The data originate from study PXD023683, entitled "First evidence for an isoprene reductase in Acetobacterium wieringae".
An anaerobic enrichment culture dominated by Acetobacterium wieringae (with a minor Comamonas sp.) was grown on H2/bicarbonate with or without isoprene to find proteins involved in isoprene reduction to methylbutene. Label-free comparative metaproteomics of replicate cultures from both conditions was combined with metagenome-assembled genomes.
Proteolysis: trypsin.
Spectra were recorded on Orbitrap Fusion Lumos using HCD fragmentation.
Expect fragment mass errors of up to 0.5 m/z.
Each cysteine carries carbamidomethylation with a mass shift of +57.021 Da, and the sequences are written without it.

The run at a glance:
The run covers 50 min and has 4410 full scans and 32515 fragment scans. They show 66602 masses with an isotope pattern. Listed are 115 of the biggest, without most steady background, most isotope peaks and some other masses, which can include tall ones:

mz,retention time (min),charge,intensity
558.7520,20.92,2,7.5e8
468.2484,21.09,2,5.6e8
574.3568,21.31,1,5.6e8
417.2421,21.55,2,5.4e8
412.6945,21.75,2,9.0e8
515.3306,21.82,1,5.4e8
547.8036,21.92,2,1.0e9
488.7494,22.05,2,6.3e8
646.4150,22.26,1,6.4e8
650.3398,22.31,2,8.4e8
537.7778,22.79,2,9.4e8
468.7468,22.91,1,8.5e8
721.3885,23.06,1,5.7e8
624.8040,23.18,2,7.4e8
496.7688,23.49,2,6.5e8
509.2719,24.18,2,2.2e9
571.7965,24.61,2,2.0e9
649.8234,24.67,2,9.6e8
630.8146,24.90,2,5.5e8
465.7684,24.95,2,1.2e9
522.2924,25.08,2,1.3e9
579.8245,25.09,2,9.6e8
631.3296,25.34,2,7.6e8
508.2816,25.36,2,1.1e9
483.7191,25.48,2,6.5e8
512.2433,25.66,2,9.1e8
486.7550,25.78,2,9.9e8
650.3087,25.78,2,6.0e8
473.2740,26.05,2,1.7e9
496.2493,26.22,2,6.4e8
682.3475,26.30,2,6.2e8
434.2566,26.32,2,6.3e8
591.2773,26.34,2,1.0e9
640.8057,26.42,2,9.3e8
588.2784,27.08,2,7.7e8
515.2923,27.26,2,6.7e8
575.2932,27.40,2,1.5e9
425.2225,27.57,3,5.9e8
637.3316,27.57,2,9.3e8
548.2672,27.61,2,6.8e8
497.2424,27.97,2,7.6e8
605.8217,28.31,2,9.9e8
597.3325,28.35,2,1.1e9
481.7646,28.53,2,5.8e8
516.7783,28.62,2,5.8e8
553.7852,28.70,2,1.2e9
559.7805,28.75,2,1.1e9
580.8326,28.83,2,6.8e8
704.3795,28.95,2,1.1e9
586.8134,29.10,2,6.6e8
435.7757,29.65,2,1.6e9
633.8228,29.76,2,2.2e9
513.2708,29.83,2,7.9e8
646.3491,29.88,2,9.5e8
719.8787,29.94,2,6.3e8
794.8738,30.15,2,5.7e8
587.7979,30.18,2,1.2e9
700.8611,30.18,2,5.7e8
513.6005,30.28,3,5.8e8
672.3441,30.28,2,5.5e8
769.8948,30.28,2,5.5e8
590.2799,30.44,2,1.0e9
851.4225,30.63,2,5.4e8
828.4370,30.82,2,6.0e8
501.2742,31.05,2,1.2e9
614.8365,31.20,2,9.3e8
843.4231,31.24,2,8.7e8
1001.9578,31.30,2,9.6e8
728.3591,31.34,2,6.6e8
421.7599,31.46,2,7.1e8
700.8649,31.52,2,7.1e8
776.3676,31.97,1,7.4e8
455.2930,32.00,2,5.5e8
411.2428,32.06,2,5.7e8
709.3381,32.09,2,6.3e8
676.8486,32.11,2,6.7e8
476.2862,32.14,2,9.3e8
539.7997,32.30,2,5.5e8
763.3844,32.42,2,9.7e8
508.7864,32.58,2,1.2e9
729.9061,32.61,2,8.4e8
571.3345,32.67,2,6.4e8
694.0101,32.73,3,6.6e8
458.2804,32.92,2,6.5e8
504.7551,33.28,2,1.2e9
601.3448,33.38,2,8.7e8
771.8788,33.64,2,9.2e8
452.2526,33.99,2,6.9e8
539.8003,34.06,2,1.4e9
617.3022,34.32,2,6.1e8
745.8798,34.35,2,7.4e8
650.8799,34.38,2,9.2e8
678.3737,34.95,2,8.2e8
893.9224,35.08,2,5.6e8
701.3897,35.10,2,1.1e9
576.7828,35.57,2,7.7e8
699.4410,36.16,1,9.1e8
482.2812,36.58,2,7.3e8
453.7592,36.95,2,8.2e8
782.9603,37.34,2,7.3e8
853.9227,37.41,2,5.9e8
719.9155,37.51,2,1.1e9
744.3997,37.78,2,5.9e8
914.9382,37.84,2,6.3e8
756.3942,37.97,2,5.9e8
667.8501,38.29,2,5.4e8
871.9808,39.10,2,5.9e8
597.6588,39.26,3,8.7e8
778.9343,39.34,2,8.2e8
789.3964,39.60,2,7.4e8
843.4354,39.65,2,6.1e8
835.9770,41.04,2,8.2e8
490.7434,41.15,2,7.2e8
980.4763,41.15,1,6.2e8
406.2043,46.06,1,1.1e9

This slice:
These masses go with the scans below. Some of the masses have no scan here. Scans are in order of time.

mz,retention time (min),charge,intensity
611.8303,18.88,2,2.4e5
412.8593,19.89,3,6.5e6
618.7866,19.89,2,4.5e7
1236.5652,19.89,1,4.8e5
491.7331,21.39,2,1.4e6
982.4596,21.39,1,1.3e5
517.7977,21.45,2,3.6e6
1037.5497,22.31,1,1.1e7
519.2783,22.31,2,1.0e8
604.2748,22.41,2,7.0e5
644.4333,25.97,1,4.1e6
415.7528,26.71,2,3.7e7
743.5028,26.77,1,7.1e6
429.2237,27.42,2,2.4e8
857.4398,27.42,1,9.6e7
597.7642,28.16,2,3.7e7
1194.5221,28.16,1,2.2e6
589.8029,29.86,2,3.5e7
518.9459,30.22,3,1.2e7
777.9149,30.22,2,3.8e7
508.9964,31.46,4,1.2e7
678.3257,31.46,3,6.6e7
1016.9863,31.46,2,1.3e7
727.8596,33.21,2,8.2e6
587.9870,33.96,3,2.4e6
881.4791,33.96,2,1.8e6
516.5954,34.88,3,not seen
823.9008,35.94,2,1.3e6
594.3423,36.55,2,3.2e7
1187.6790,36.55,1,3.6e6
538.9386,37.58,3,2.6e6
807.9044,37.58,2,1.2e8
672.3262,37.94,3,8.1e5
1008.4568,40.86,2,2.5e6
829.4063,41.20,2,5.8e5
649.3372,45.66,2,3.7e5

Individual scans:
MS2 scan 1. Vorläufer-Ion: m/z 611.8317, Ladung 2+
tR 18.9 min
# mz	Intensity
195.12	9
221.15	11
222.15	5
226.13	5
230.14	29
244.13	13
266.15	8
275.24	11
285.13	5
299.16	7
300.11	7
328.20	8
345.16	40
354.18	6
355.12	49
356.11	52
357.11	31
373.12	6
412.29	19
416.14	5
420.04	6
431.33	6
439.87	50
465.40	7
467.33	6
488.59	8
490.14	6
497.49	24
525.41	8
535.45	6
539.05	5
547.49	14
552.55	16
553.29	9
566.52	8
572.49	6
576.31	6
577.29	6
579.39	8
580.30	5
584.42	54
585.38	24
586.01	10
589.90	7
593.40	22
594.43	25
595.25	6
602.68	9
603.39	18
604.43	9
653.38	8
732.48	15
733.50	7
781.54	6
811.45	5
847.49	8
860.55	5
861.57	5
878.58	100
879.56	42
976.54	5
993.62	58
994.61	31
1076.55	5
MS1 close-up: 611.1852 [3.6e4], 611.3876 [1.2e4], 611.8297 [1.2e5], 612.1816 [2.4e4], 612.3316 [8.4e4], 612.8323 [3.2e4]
Best hit: TQDPQQIHKK (confidence 99%)
Marked peaks: 230.14: b2, 275.24: y2, 328.20: b3-NH3, 345.16: b3, 412.29: y3, 439.87: y7²⁺, 497.49: y8²⁺, 525.41: y4, 552.55: y9-H2O²⁺, 553.29: b5-NH3, 602.68: p-H2O²⁺, 653.38: y5, 781.54: y6, 811.45: b7, 860.55: y7-H2O, 861.57: y7-NH3, 878.58: y7, 879.56: y7 iso1, 976.54: y8-NH3, 993.62: y8, 994.61: y8 iso1, 1076.55: b9

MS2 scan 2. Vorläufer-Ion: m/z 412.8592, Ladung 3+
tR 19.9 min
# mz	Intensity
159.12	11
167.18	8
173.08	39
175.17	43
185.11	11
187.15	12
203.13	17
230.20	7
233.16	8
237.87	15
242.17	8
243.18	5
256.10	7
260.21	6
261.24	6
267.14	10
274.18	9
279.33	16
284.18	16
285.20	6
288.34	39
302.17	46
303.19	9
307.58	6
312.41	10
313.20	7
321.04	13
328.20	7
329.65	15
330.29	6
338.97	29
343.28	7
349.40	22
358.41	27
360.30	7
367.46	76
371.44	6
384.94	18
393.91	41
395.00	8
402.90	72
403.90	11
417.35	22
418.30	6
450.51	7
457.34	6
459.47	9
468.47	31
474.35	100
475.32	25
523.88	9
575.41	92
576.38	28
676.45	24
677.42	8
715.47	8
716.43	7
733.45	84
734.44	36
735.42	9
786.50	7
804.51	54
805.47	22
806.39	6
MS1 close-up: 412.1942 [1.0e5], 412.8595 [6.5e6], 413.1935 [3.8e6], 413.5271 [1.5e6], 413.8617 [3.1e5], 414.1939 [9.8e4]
Best hit: SVDN(+0.98)M(+15.99)GGRVER (confidence 85%); alternatively something unlisted (confidence 15%)
Marked peaks: 159.12: a2, 175.17: y1, 187.15: b2, 284.18: b3-H2O, 302.17: b3, 468.47: y8²⁺, 575.41: y10²⁺

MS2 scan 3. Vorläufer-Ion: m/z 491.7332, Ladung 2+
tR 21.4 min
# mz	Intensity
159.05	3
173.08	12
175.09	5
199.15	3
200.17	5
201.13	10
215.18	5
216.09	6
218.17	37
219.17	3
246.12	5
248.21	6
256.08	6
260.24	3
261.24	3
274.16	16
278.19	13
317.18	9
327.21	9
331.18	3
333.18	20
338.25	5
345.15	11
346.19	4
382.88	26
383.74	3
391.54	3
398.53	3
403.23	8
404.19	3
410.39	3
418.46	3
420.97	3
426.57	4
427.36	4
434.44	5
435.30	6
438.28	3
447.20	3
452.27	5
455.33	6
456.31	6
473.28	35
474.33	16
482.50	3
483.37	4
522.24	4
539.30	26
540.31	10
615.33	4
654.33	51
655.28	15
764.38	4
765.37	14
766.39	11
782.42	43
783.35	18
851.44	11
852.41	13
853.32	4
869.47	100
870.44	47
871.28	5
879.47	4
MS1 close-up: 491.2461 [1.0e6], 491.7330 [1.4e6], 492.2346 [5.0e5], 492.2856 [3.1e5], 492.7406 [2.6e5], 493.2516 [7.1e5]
Best hit: ISQDSNYR (confidence 99%)
Marked peaks: 173.08: a2, 175.09: y1, 201.13: b2, 338.25: y2, 382.88: y6-H2O²⁺, 452.27: y3, 522.24: y4-NH3, 539.30: y4, 540.31: y4 iso1, 654.33: y5, 655.28: y5 iso1, 764.38: y6-H2O, 765.37: y6-NH3, 782.42: y6, 783.35: y6 iso1, 851.44: y7-H2O, 852.41: y7-NH3, 853.32: y7-NH3 iso1, 869.47: y7, 870.44: y7 iso1

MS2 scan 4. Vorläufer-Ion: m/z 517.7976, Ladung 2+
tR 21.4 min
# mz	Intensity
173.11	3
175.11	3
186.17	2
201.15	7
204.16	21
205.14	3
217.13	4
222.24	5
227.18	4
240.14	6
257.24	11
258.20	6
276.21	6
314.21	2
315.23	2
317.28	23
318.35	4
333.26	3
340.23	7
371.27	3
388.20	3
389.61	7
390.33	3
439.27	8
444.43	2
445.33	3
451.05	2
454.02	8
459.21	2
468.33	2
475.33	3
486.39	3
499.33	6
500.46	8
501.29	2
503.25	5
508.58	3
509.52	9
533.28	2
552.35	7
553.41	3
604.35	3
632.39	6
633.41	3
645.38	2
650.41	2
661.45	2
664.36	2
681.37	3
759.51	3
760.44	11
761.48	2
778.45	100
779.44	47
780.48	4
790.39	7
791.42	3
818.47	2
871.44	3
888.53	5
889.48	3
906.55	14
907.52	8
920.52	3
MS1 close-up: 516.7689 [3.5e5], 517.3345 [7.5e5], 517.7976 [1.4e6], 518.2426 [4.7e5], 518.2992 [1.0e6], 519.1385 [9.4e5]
Best hit: KKPELYEK (confidence 99%)
Marked peaks: 240.14: b2-NH3, 257.24: b2, 276.21: y2, 439.27: y3, 552.35: y4, 553.41: y4 iso1, 664.36: y5-NH3, 681.37: y5, 759.51: b6, 760.44: y6-H2O, 778.45: y6, 779.44: y6 iso1, 871.44: b7-NH3, 906.55: y7, 907.52: y7 iso1

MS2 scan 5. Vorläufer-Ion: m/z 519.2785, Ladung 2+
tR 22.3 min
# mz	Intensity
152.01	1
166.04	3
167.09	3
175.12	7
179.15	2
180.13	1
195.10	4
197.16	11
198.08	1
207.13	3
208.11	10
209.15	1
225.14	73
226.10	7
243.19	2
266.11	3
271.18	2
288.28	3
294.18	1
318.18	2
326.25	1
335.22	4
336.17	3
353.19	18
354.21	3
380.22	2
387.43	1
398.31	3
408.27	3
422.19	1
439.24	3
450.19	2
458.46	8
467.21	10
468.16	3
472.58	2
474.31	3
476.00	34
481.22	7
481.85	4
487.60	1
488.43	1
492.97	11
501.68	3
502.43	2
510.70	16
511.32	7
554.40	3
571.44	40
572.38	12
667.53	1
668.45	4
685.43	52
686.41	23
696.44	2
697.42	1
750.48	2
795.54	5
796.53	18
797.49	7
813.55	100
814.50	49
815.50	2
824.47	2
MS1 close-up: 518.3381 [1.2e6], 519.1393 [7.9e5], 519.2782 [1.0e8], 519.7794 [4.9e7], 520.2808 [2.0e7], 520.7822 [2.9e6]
Best hit: SHQNPSVIR (confidence 99%)
Marked peaks: 175.12: y1, 197.16: a2, 207.13: b2-H2O, 208.11: b2-NH3, 225.14: b2, 288.28: y2, 335.22: b3-H2O, 353.19: b3, 354.21: b3 iso1, 439.24: a4, 467.21: b4, 468.16: b4 iso1, 474.31: y4, 476.00: y8²⁺, 554.40: y5-NH3, 571.44: y5, 572.38: y5 iso1, 668.45: y6-NH3, 685.43: y6, 686.41: y6 iso1, 750.48: b7, 795.54: y7-H2O, 796.53: y7-NH3, 797.49: y7-NH3 iso1, 813.55: y7, 814.50: y7 iso1

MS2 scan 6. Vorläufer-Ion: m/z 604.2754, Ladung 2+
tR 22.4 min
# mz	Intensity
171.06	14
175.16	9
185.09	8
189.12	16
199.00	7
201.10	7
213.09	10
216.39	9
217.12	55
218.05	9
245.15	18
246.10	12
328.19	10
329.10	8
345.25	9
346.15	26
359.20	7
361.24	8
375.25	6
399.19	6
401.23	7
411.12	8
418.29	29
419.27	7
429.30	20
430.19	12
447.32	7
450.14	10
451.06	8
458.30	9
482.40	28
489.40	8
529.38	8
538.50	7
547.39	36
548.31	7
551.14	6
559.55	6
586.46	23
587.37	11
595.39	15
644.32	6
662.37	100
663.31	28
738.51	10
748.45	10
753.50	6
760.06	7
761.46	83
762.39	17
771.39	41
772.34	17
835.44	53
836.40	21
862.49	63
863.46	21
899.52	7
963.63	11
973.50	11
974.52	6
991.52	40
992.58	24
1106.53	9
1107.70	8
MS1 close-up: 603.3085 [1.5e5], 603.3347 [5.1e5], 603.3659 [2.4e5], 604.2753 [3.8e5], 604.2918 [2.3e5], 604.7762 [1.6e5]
Best hit: TDETVDETAAR (confidence 99%)
Marked peaks: 175.16: y1, 189.12: a2, 199.00: b2-H2O, 217.12: b2, 328.19: b3-H2O, 346.15: b3, 401.23: y4-NH3, 418.29: y4, 429.30: b4-H2O, 447.32: b4, 547.39: y5, 548.31: y5 iso1, 595.39: p-H2O²⁺, 662.37: y6, 663.31: y6 iso1, 761.46: y7, 762.39: y7 iso1, 862.49: y8, 863.46: y8 iso1, 973.50: y9-H2O, 991.52: y9, 992.58: y9 iso1, 1106.53: y10, 1107.70: y10 iso1

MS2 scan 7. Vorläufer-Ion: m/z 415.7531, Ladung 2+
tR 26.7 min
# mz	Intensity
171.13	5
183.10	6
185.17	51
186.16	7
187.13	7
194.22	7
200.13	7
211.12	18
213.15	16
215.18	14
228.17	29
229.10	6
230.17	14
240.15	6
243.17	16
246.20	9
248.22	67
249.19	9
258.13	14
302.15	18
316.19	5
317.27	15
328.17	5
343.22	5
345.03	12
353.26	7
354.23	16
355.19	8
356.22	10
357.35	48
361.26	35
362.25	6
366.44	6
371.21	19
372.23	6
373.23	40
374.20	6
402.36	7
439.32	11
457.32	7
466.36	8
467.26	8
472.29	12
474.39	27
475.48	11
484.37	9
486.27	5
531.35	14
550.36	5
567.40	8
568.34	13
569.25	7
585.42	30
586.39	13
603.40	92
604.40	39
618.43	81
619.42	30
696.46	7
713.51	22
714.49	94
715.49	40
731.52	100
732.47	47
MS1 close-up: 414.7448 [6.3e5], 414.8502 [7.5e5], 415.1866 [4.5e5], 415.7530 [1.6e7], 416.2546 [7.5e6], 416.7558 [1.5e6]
Best hit: no peptide assigned

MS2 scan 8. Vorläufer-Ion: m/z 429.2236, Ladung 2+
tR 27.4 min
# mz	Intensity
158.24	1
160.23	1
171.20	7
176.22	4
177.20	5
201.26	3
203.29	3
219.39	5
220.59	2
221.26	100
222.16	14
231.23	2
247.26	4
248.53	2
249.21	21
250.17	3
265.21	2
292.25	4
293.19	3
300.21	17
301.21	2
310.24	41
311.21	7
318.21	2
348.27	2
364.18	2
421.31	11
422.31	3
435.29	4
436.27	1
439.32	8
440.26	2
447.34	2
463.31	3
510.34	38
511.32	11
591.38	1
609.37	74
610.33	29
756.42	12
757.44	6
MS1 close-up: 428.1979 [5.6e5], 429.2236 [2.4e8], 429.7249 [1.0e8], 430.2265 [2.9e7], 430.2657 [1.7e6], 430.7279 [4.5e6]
Best hit: TFVAEYK (confidence 99%)
Marked peaks: 221.26: a2, 249.21: b2, 292.25: y2-H2O, 310.24: y2, 348.27: b3, 421.31: y3-H2O, 439.32: y3, 440.26: y3 iso1, 510.34: y4, 511.32: y4 iso1, 591.38: y5-H2O, 609.37: y5, 610.33: y5 iso1, 756.42: y6, 757.44: y6 iso1

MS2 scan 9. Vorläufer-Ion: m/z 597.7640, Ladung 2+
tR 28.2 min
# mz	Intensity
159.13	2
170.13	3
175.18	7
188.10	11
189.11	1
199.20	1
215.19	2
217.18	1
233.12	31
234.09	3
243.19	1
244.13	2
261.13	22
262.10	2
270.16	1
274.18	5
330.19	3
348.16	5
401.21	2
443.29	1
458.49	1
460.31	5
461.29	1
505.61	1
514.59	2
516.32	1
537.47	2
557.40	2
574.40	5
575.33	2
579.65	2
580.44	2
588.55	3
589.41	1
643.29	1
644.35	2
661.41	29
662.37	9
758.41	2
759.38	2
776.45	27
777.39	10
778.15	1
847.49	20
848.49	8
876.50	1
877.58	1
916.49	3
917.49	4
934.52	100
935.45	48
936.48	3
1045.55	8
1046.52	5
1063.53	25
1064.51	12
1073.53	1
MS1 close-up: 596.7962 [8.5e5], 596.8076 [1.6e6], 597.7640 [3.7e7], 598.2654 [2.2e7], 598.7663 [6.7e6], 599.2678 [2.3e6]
Best hit: MESADSNWVR (confidence 99%)
Marked peaks: 159.13: imm W, 175.18: y1, 233.12: a2, 261.13: b2, 274.18: y2, 330.19: b3-H2O, 348.16: b3, 460.31: y3, 461.29: y3 iso1, 574.40: y4, 575.33: y4 iso1, 661.41: y5, 662.37: y5 iso1, 776.45: y6, 777.39: y6 iso1, 847.49: y7, 848.49: y7 iso1, 916.49: y8-H2O, 917.49: y8-NH3, 934.52: y8, 935.45: y8 iso1, 1045.55: y9-H2O, 1063.53: y9, 1064.51: y9 iso1

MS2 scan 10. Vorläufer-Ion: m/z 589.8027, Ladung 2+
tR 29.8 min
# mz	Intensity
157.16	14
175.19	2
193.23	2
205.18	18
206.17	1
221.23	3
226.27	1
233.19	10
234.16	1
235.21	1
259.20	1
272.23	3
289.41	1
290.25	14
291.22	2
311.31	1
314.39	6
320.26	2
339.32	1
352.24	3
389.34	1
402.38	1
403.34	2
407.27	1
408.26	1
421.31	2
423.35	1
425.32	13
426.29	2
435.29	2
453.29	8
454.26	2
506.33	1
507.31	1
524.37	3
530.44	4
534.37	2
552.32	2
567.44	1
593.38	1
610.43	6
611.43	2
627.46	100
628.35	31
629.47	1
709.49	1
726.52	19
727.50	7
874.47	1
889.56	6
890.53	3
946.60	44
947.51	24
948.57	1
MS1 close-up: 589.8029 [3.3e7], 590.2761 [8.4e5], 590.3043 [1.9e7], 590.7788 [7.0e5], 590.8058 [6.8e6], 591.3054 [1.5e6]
Best hit: TMGYVPGAINR (confidence 99%)
Marked peaks: 157.16: y1-H2O, 175.19: y1, 205.18: a2, 233.19: b2, 290.25: b3, 314.39: y6²⁺, 425.32: a4, 435.29: b4-H2O, 453.29: b4, 454.26: b4 iso1, 524.37: a5, 530.44: y5, 534.37: b5-H2O, 552.32: b5, 610.43: y6-NH3, 611.43: y6-NH3 iso1, 627.46: y6, 628.35: y6 iso1, 726.52: y7, 727.50: y7 iso1, 889.56: y8, 890.53: b9, 946.60: y9, 947.51: y9 iso1

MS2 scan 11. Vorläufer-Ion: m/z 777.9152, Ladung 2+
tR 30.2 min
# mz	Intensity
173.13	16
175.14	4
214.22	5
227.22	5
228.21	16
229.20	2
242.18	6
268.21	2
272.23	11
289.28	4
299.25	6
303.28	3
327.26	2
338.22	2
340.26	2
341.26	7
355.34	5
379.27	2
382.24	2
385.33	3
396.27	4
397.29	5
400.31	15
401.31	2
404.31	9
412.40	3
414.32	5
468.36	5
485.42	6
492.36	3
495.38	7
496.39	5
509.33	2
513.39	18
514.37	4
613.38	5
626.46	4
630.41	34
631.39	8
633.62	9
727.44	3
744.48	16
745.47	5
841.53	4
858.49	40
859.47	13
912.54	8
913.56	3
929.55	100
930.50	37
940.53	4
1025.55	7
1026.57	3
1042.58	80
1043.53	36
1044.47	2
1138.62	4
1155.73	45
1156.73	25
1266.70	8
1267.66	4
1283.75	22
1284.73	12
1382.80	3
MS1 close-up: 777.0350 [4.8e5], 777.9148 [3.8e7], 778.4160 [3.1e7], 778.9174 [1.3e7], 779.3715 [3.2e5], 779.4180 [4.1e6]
Best hit: TAVQLIANNPETQR (confidence 99%)
Marked peaks: 173.13: b2, 175.14: y1, 272.23: b3, 303.28: y2, 382.24: b4-H2O, 400.31: b4, 401.31: b4 iso1, 404.31: y3, 485.42: a5, 495.38: b5-H2O, 513.39: b5, 514.37: b5 iso1, 613.38: y5-NH3, 626.46: b6, 630.41: y5, 631.39: y5 iso1, 633.62: y11-H2O²⁺, 744.48: y6, 745.47: y6 iso1, 841.53: y7-NH3, 858.49: y7, 859.47: y7 iso1, 912.54: y8-NH3, 913.56: y8-NH3 iso1, 929.55: y8, 930.50: y8 iso1, 1025.55: y9-NH3, 1026.57: y9-NH3 iso1, 1042.58: y9, 1043.53: y9 iso1, 1138.62: y10-NH3, 1155.73: y10, 1156.73: y10 iso1, 1266.70: y11-NH3, 1267.66: y11-NH3 iso1, 1283.75: y11, 1284.73: y11 iso1, 1382.80: y12

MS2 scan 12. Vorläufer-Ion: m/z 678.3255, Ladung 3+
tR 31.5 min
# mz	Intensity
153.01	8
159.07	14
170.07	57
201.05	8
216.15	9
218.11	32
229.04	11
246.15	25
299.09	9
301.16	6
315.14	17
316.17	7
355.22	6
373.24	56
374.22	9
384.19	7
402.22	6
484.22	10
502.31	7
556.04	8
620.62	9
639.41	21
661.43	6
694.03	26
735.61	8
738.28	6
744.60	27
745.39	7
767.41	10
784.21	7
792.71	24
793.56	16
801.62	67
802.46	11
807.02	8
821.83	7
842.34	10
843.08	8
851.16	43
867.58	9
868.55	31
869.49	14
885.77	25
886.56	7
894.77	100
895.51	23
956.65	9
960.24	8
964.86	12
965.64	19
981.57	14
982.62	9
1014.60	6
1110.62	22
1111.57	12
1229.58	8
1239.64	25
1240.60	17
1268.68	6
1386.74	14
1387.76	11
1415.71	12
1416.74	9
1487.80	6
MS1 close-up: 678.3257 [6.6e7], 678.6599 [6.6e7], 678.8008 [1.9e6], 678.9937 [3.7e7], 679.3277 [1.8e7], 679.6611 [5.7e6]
Best hit: NMSVNTFEEITKHEPEK (confidence 99%)
Marked peaks: 218.11: a2, 229.04: b2-NH3, 246.15: b2, 315.14: b3-H2O, 355.22: y3-H2O, 373.24: y3, 374.22: y3 iso1, 384.19: y6²⁺, 484.22: y4-H2O, 502.31: y4, 556.04: y9²⁺, 620.62: y10²⁺, 639.41: y5, 694.03: y11²⁺, 735.61: y12-H2O²⁺, 744.60: y12²⁺, 767.41: y6, 801.62: y13²⁺, 821.83: b14-H2O²⁺, 851.16: y14²⁺, 868.55: y7, 869.49: y7 iso1, 894.77: y15²⁺, 960.24: y16²⁺, 981.57: y8, 982.62: y8 iso1, 1110.62: y9, 1111.57: y9 iso1, 1239.64: y10, 1240.60: y10 iso1, 1386.74: y11, 1387.76: y11 iso1, 1487.80: y12

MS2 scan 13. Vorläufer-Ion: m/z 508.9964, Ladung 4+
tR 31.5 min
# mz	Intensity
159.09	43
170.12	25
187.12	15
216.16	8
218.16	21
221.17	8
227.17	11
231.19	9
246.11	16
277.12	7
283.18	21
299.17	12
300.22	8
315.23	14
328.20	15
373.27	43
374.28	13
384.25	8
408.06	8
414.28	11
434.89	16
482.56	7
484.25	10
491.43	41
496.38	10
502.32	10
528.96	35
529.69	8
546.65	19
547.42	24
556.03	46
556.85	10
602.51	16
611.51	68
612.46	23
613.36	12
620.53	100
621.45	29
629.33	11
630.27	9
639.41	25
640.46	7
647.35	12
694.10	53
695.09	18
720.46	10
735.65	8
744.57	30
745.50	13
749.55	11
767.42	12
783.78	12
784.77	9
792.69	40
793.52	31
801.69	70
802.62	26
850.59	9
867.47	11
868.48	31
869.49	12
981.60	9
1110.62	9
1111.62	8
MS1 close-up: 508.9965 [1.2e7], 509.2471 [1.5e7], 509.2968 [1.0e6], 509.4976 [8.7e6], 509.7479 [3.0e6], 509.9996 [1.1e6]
The same neutral mass as scan 12, in a different charge state and at about the same time. Recurring here: scan 12's y7, y8, y9, y9²⁺, y10²⁺, y11²⁺, y12²⁺ and y13²⁺.
Best hit: NMSVNTFEEITKHEPEK (confidence 99%)
Marked peaks: 187.12: y3²⁺, 218.16: a2, 246.11: b2, 328.20: y8³⁺, 373.27: y3, 374.28: y3 iso1, 384.25: y6²⁺, 414.28: b4-H2O or y10³⁺, 434.89: y7²⁺, 482.56: y8-H2O²⁺, 484.25: y4-H2O, 491.43: y8²⁺, 502.32: y4, 556.03: y9²⁺, 611.51: y10-H2O²⁺, 620.53: y10²⁺, 629.33: b6-H2O, 639.41: y5, 640.46: y5 iso1, 647.35: b6, 694.10: y11²⁺, 744.57: y12²⁺, 767.42: y6, 801.69: y13²⁺, 868.48: y7, 869.49: y7 iso1, 981.60: y8, 1110.62: y9, 1111.62: y9 iso1

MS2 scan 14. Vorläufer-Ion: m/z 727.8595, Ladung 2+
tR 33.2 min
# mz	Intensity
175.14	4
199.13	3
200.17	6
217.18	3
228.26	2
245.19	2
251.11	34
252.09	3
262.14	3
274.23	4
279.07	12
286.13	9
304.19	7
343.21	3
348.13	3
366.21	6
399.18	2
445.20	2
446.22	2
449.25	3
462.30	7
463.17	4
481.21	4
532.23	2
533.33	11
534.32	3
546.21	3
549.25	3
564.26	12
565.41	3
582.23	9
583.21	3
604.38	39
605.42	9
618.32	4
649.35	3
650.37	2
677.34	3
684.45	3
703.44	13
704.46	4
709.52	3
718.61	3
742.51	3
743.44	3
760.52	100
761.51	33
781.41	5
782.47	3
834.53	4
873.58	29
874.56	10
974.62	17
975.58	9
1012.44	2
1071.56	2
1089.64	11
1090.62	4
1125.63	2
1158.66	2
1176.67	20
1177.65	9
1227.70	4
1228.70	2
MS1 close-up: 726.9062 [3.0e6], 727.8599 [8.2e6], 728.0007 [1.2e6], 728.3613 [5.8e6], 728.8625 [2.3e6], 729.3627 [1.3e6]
Best hit: DYSDTIGVAASISR (confidence 99%)
Marked peaks: 175.14: y1, 245.19: y2-NH3, 251.11: a2, 262.14: y2, 279.07: b2, 348.13: b3-H2O, 366.21: b3, 445.20: y4-NH3, 462.30: y4, 481.21: b4, 533.33: y5, 534.32: y5 iso1, 564.26: b5-H2O, 565.41: b5-H2O iso1, 582.23: b5, 583.21: b5 iso1, 604.38: y6, 605.42: y6 iso1, 677.34: b6-H2O, 703.44: y7, 704.46: y7 iso1, 742.51: y8-H2O, 760.52: y8, 761.51: y8 iso1, 873.58: y9, 874.56: y9 iso1, 974.62: y10, 975.58: y10 iso1, 1071.56: y11-H2O, 1089.64: y11, 1090.62: y11 iso1, 1158.66: y12-H2O, 1176.67: y12, 1177.65: y12 iso1

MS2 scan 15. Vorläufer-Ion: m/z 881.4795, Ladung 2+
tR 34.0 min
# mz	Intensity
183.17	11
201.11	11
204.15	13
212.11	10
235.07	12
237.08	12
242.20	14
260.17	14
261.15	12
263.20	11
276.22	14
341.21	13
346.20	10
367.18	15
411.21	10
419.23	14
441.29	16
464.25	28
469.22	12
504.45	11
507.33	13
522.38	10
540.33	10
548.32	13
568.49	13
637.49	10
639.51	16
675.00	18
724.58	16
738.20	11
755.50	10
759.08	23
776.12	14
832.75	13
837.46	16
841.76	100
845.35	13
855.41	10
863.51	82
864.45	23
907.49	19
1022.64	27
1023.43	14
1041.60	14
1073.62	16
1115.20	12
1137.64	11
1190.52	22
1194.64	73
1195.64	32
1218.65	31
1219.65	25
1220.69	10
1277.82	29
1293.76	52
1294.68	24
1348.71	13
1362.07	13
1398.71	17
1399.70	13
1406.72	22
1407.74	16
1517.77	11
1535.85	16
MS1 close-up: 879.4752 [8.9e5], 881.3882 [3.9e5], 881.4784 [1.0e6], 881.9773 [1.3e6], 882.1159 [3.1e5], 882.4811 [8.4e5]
Best hit: KVQLVGDDIFVTNTGR (confidence 99%)
Marked peaks: 441.29: a4, 469.22: b4, 540.33: a5, 548.32: y5, 568.49: b5, 837.46: b8-H2O, 855.41: b8, 907.49: y8, 1022.64: y9, 1137.64: y10, 1194.64: y11, 1195.64: y11 iso1, 1293.76: y12, 1294.68: y12 iso1, 1406.72: y13, 1407.74: y13 iso1, 1517.77: y14-NH3

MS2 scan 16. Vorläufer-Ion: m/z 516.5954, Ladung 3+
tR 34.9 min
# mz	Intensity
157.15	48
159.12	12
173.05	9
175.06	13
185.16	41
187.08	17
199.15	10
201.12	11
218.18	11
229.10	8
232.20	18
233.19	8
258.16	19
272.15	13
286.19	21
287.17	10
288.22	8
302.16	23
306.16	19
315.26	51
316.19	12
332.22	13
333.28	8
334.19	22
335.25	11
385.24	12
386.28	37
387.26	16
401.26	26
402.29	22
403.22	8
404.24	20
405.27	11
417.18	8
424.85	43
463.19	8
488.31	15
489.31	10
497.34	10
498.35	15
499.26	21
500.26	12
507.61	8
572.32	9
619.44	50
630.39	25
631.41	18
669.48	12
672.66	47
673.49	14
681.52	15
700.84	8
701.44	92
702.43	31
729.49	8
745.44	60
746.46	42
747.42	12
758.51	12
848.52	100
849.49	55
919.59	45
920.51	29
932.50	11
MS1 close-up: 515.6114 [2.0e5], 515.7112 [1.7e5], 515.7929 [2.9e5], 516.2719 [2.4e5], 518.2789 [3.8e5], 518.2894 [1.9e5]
Best hit: unassigned

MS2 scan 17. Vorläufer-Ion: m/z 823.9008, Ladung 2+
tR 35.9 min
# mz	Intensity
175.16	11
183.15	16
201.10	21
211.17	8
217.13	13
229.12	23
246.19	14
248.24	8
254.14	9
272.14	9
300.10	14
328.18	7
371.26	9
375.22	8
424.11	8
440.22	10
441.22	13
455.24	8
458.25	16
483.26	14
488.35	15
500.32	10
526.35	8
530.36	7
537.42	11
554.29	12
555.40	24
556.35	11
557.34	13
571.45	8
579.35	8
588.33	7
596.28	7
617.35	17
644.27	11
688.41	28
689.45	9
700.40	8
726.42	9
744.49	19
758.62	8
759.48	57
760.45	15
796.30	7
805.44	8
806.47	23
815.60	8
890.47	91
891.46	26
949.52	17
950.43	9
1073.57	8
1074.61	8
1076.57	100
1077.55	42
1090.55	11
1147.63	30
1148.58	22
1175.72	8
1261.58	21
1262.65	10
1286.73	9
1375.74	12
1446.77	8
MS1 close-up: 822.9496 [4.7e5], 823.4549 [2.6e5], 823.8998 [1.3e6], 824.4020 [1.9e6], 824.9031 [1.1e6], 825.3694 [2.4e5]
Best hit: ISANNAWMAAELEAR (confidence 99%)
Marked peaks: 175.16: y1, 183.15: b2-H2O, 201.10: b2, 229.12: y2-NH3, 246.19: y2, 254.14: b3-H2O, 272.14: b3, 375.22: y3, 483.26: b5-NH3, 488.35: y4, 500.32: b5, 554.29: b6-NH3, 571.45: b6, 617.35: y5, 688.41: y6, 689.45: y6 iso1, 759.48: y7, 760.45: y7 iso1, 890.47: y8, 891.46: y8 iso1, 1076.57: y9, 1077.55: y9 iso1, 1147.63: y10, 1148.58: y10 iso1, 1261.58: y11, 1262.65: y11 iso1, 1375.74: y12, 1446.77: y13

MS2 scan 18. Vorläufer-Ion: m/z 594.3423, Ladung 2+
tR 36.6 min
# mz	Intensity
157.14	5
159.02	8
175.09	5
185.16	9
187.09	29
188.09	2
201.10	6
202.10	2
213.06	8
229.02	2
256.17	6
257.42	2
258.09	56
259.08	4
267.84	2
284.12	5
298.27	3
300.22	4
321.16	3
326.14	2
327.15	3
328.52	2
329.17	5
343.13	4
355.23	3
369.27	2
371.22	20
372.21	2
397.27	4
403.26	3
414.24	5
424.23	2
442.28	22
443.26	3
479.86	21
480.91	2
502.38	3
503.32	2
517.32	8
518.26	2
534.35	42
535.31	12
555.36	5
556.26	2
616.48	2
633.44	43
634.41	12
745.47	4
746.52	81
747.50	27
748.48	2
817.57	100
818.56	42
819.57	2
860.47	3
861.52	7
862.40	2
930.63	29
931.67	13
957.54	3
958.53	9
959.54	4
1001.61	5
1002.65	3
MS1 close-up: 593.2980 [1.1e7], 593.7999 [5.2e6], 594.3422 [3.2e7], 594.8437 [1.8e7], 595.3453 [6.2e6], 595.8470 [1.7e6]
Best hit: DAALAIVPVYR (confidence 99%)
Marked peaks: 157.14: y1-H2O, 159.02: a2, 175.09: y1, 187.09: b2, 258.09: b3, 321.16: y2-NH3, 371.22: b4, 372.21: b4 iso1, 414.24: a5, 424.23: b5-H2O, 442.28: b5, 443.26: b5 iso1, 517.32: y4-NH3, 518.26: y4-NH3 iso1, 534.35: y4, 535.31: y4 iso1, 555.36: b6, 556.26: b6 iso1, 633.44: y5, 634.41: y5 iso1, 746.52: y6, 747.50: y6 iso1, 817.57: y7, 818.56: y7 iso1, 930.63: y8, 931.67: y8 iso1, 1001.61: y9, 1002.65: y9 iso1

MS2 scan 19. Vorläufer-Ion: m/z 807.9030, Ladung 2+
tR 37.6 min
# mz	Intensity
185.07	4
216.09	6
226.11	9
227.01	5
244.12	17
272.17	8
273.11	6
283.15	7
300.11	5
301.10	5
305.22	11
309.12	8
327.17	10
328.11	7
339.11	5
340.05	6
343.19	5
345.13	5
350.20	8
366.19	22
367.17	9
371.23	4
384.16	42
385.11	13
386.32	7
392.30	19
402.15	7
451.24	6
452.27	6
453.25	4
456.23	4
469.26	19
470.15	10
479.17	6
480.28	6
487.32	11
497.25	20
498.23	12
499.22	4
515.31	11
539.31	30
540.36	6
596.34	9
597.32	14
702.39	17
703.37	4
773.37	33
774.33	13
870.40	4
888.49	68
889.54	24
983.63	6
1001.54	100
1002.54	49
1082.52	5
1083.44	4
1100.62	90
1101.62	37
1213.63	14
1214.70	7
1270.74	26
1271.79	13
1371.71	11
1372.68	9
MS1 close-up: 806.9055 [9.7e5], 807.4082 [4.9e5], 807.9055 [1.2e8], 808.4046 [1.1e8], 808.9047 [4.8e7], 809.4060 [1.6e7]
Best hit: ENTGLVIDAYFSGTK (confidence 99%)
Marked peaks: 216.09: a2, 226.11: b2-H2O, 244.12: b2, 305.22: y3, 327.17: b3-H2O, 345.13: b3, 384.16: b4-H2O, 392.30: y4, 402.15: b4, 487.32: a5, 497.25: b5-H2O, 515.31: b5, 539.31: y5, 540.36: y5 iso1, 596.34: b6-H2O, 597.32: b6-NH3, 702.39: y6, 703.37: y6 iso1, 773.37: y7, 774.33: y7 iso1, 870.40: y8-H2O, 888.49: y8, 889.54: y8 iso1, 983.63: y9-H2O, 1001.54: y9, 1002.54: y9 iso1, 1082.52: y10-H2O, 1100.62: y10, 1101.62: y10 iso1, 1213.63: y11, 1214.70: y11 iso1, 1270.74: y12, 1271.79: y12 iso1, 1371.71: y13, 1372.68: y13 iso1

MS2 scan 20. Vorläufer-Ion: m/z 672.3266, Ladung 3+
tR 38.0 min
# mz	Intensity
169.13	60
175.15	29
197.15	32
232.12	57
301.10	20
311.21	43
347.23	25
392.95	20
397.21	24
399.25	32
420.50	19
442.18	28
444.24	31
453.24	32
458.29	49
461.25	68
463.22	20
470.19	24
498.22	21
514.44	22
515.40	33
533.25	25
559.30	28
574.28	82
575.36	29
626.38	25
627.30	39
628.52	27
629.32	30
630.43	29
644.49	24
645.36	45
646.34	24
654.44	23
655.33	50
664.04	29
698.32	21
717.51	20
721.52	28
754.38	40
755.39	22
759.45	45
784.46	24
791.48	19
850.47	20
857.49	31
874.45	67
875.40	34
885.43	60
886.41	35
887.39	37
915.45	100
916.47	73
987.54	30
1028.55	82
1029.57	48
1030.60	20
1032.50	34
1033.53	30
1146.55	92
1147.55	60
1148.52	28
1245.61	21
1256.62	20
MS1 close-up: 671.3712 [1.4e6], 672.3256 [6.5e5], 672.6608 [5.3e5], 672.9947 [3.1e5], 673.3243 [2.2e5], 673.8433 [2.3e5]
Best hit: DPIHYTGMILDNALNN(+0.98)GR (confidence 98%)
Marked peaks: 175.15: y1, 232.12: y2, 347.23: y3, 392.95: b7²⁺, 458.29: b8²⁺, 461.25: y4, 463.22: b4, 574.28: y5, 575.36: y5 iso1, 626.38: b5, 627.30: y6-H2O, 645.36: y6, 646.34: y6 iso1, 721.52: b13²⁺, 759.45: y7, 784.46: b7, 874.45: y8, 875.40: y8 iso1, 915.45: b8, 916.47: b8 iso1, 987.54: y9, 1028.55: b9, 1029.57: b9 iso1, 1256.62: b11

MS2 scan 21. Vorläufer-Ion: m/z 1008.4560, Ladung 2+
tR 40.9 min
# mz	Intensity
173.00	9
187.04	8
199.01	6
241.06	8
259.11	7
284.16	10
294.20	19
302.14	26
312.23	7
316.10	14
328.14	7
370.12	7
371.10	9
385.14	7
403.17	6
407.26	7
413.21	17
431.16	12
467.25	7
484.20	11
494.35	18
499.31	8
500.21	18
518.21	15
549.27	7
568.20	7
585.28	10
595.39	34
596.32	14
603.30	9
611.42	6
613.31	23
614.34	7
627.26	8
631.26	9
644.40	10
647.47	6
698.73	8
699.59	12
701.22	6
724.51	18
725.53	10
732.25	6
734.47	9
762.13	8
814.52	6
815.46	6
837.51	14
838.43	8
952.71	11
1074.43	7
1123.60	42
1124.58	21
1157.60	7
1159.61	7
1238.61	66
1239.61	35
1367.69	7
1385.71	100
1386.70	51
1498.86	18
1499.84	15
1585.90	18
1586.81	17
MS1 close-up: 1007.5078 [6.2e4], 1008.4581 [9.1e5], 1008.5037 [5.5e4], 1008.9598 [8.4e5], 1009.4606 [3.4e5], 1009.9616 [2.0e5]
Best hit: DGEESLFDGNDLETSIFK (confidence 99%)
Marked peaks: 173.00: b2, 284.16: b3-H2O, 294.20: y2, 302.14: b3, 403.17: a4, 407.26: y3, 413.21: b4-H2O, 431.16: b4, 494.35: y4, 500.21: b5-H2O, 518.21: b5, 595.39: y5, 596.32: y5 iso1, 603.30: a6, 613.31: b6-H2O, 614.34: b6-H2O iso1, 631.26: b6, 724.51: y6, 725.53: y6 iso1, 837.51: y7, 838.43: y7 iso1, 952.71: y8, 1123.60: y10, 1124.58: y10 iso1, 1238.61: y11, 1239.61: y11 iso1, 1367.69: y12-H2O, 1385.71: y12, 1386.70: y12 iso1, 1498.86: y13, 1499.84: y13 iso1, 1585.90: y14, 1586.81: y14 iso1

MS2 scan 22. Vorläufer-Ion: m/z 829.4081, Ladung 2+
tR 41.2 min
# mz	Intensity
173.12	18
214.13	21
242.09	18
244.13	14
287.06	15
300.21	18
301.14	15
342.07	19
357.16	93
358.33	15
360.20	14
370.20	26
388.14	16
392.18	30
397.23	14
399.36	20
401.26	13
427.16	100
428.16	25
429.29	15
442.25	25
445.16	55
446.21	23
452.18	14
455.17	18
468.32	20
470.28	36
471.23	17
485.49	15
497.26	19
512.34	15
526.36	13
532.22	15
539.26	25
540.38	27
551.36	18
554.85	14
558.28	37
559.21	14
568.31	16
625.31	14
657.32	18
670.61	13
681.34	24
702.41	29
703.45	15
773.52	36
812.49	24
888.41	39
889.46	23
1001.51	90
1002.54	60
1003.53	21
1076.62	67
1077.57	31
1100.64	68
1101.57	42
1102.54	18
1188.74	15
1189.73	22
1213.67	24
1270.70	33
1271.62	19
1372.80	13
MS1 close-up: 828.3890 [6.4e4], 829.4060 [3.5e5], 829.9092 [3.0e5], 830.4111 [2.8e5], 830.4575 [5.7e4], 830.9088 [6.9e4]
Against scan 19, this peptide measures about 43.01 Da heavier. The peaks in common include that scan's y5, y6, y7, y8, y9, y10, y11 and y12. Moved by the same mass: scan 19's b2 to 287.06, b3 to 388.14, b4 to 445.16, b5 to 558.28.
Best hit: (+43.01)-ENTGLVIDAYFSGTK (confidence 90%)
Marked peaks: 173.12: b1, 287.06: b2, 360.20: a3, 370.20: b3-H2O, 388.14: b3, 392.18: y4, 427.16: b4-H2O, 445.16: b4, 446.21: b4 iso1, 539.26: y5, 558.28: b5, 559.21: b5 iso1, 657.32: b6, 702.41: y6, 703.45: y6 iso1, 773.52: y7, 888.41: y8, 889.46: y8 iso1, 1001.51: y9, 1002.54: y9 iso1, 1100.64: y10, 1101.57: y10 iso1, 1213.67: y11, 1270.70: y12, 1271.62: y12 iso1

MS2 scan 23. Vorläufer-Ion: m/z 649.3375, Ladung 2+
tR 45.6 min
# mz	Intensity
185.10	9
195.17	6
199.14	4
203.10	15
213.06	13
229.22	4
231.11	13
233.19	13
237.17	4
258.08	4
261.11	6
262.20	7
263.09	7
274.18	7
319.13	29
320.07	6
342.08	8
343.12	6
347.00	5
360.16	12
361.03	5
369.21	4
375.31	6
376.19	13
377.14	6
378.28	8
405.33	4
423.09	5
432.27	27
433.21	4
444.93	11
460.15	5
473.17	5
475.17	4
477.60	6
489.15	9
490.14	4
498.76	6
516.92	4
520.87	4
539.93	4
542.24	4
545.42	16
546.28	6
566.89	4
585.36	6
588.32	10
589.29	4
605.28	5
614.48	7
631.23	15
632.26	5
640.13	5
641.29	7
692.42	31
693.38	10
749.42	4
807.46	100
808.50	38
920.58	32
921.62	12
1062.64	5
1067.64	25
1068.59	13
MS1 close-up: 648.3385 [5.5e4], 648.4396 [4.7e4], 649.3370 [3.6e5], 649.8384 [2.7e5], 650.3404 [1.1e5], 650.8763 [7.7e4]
Best hit: ETFIDFILGDK (confidence 99%)
Marked peaks: 203.10: a2, 213.06: b2-H2O, 231.11: b2, 262.20: y2, 319.13: y3, 360.16: b3-H2O, 378.28: b3, 432.27: y4, 433.21: y4 iso1, 545.42: y5, 546.28: y5 iso1, 588.32: b5-H2O, 589.29: b5-H2O iso1, 692.42: y6, 693.38: y6 iso1, 807.46: y7, 808.50: y7 iso1, 920.58: y8, 921.62: y8 iso1, 1067.64: y9, 1068.59: y9 iso1

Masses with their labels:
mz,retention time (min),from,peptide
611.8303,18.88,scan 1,TQDPQQIHKK
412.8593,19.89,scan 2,SVDN(+0.98)M(+15.99)GGRVER
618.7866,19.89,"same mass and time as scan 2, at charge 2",SVDN(+0.98)M(+15.99)GGRVER
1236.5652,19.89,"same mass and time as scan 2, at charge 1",SVDN(+0.98)M(+15.99)GGRVER
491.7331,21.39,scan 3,ISQDSNYR
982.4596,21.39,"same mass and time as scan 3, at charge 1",ISQDSNYR
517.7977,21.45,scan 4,KKPELYEK
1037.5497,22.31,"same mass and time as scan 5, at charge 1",SHQNPSVIR
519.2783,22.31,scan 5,SHQNPSVIR
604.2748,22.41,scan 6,TDETVDETAAR
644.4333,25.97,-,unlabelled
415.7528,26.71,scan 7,unlabelled
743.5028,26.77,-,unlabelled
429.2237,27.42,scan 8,TFVAEYK
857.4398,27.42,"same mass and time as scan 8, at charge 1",TFVAEYK
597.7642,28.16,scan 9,MESADSNWVR
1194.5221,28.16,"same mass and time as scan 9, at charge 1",MESADSNWVR
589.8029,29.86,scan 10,TMGYVPGAINR
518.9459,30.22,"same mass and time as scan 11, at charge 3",TAVQLIANNPETQR
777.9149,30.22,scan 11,TAVQLIANNPETQR
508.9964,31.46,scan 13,NMSVNTFEEITKHEPEK
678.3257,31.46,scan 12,NMSVNTFEEITKHEPEK
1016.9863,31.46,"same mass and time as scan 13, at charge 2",NMSVNTFEEITKHEPEK
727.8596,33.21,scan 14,DYSDTIGVAASISR
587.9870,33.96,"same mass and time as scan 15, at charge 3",KVQLVGDDIFVTNTGR
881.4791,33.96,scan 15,KVQLVGDDIFVTNTGR
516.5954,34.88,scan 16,unlabelled
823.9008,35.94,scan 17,ISANNAWMAAELEAR
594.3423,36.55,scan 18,DAALAIVPVYR
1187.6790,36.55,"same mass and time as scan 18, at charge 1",DAALAIVPVYR
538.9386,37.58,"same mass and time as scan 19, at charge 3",ENTGLVIDAYFSGTK
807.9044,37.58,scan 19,ENTGLVIDAYFSGTK
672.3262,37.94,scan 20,DPIHYTGMILDNALNN(+0.98)GR
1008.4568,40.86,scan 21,DGEESLFDGNDLETSIFK
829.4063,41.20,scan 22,(+43.01)-ENTGLVIDAYFSGTK
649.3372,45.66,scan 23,ETFIDFILGDK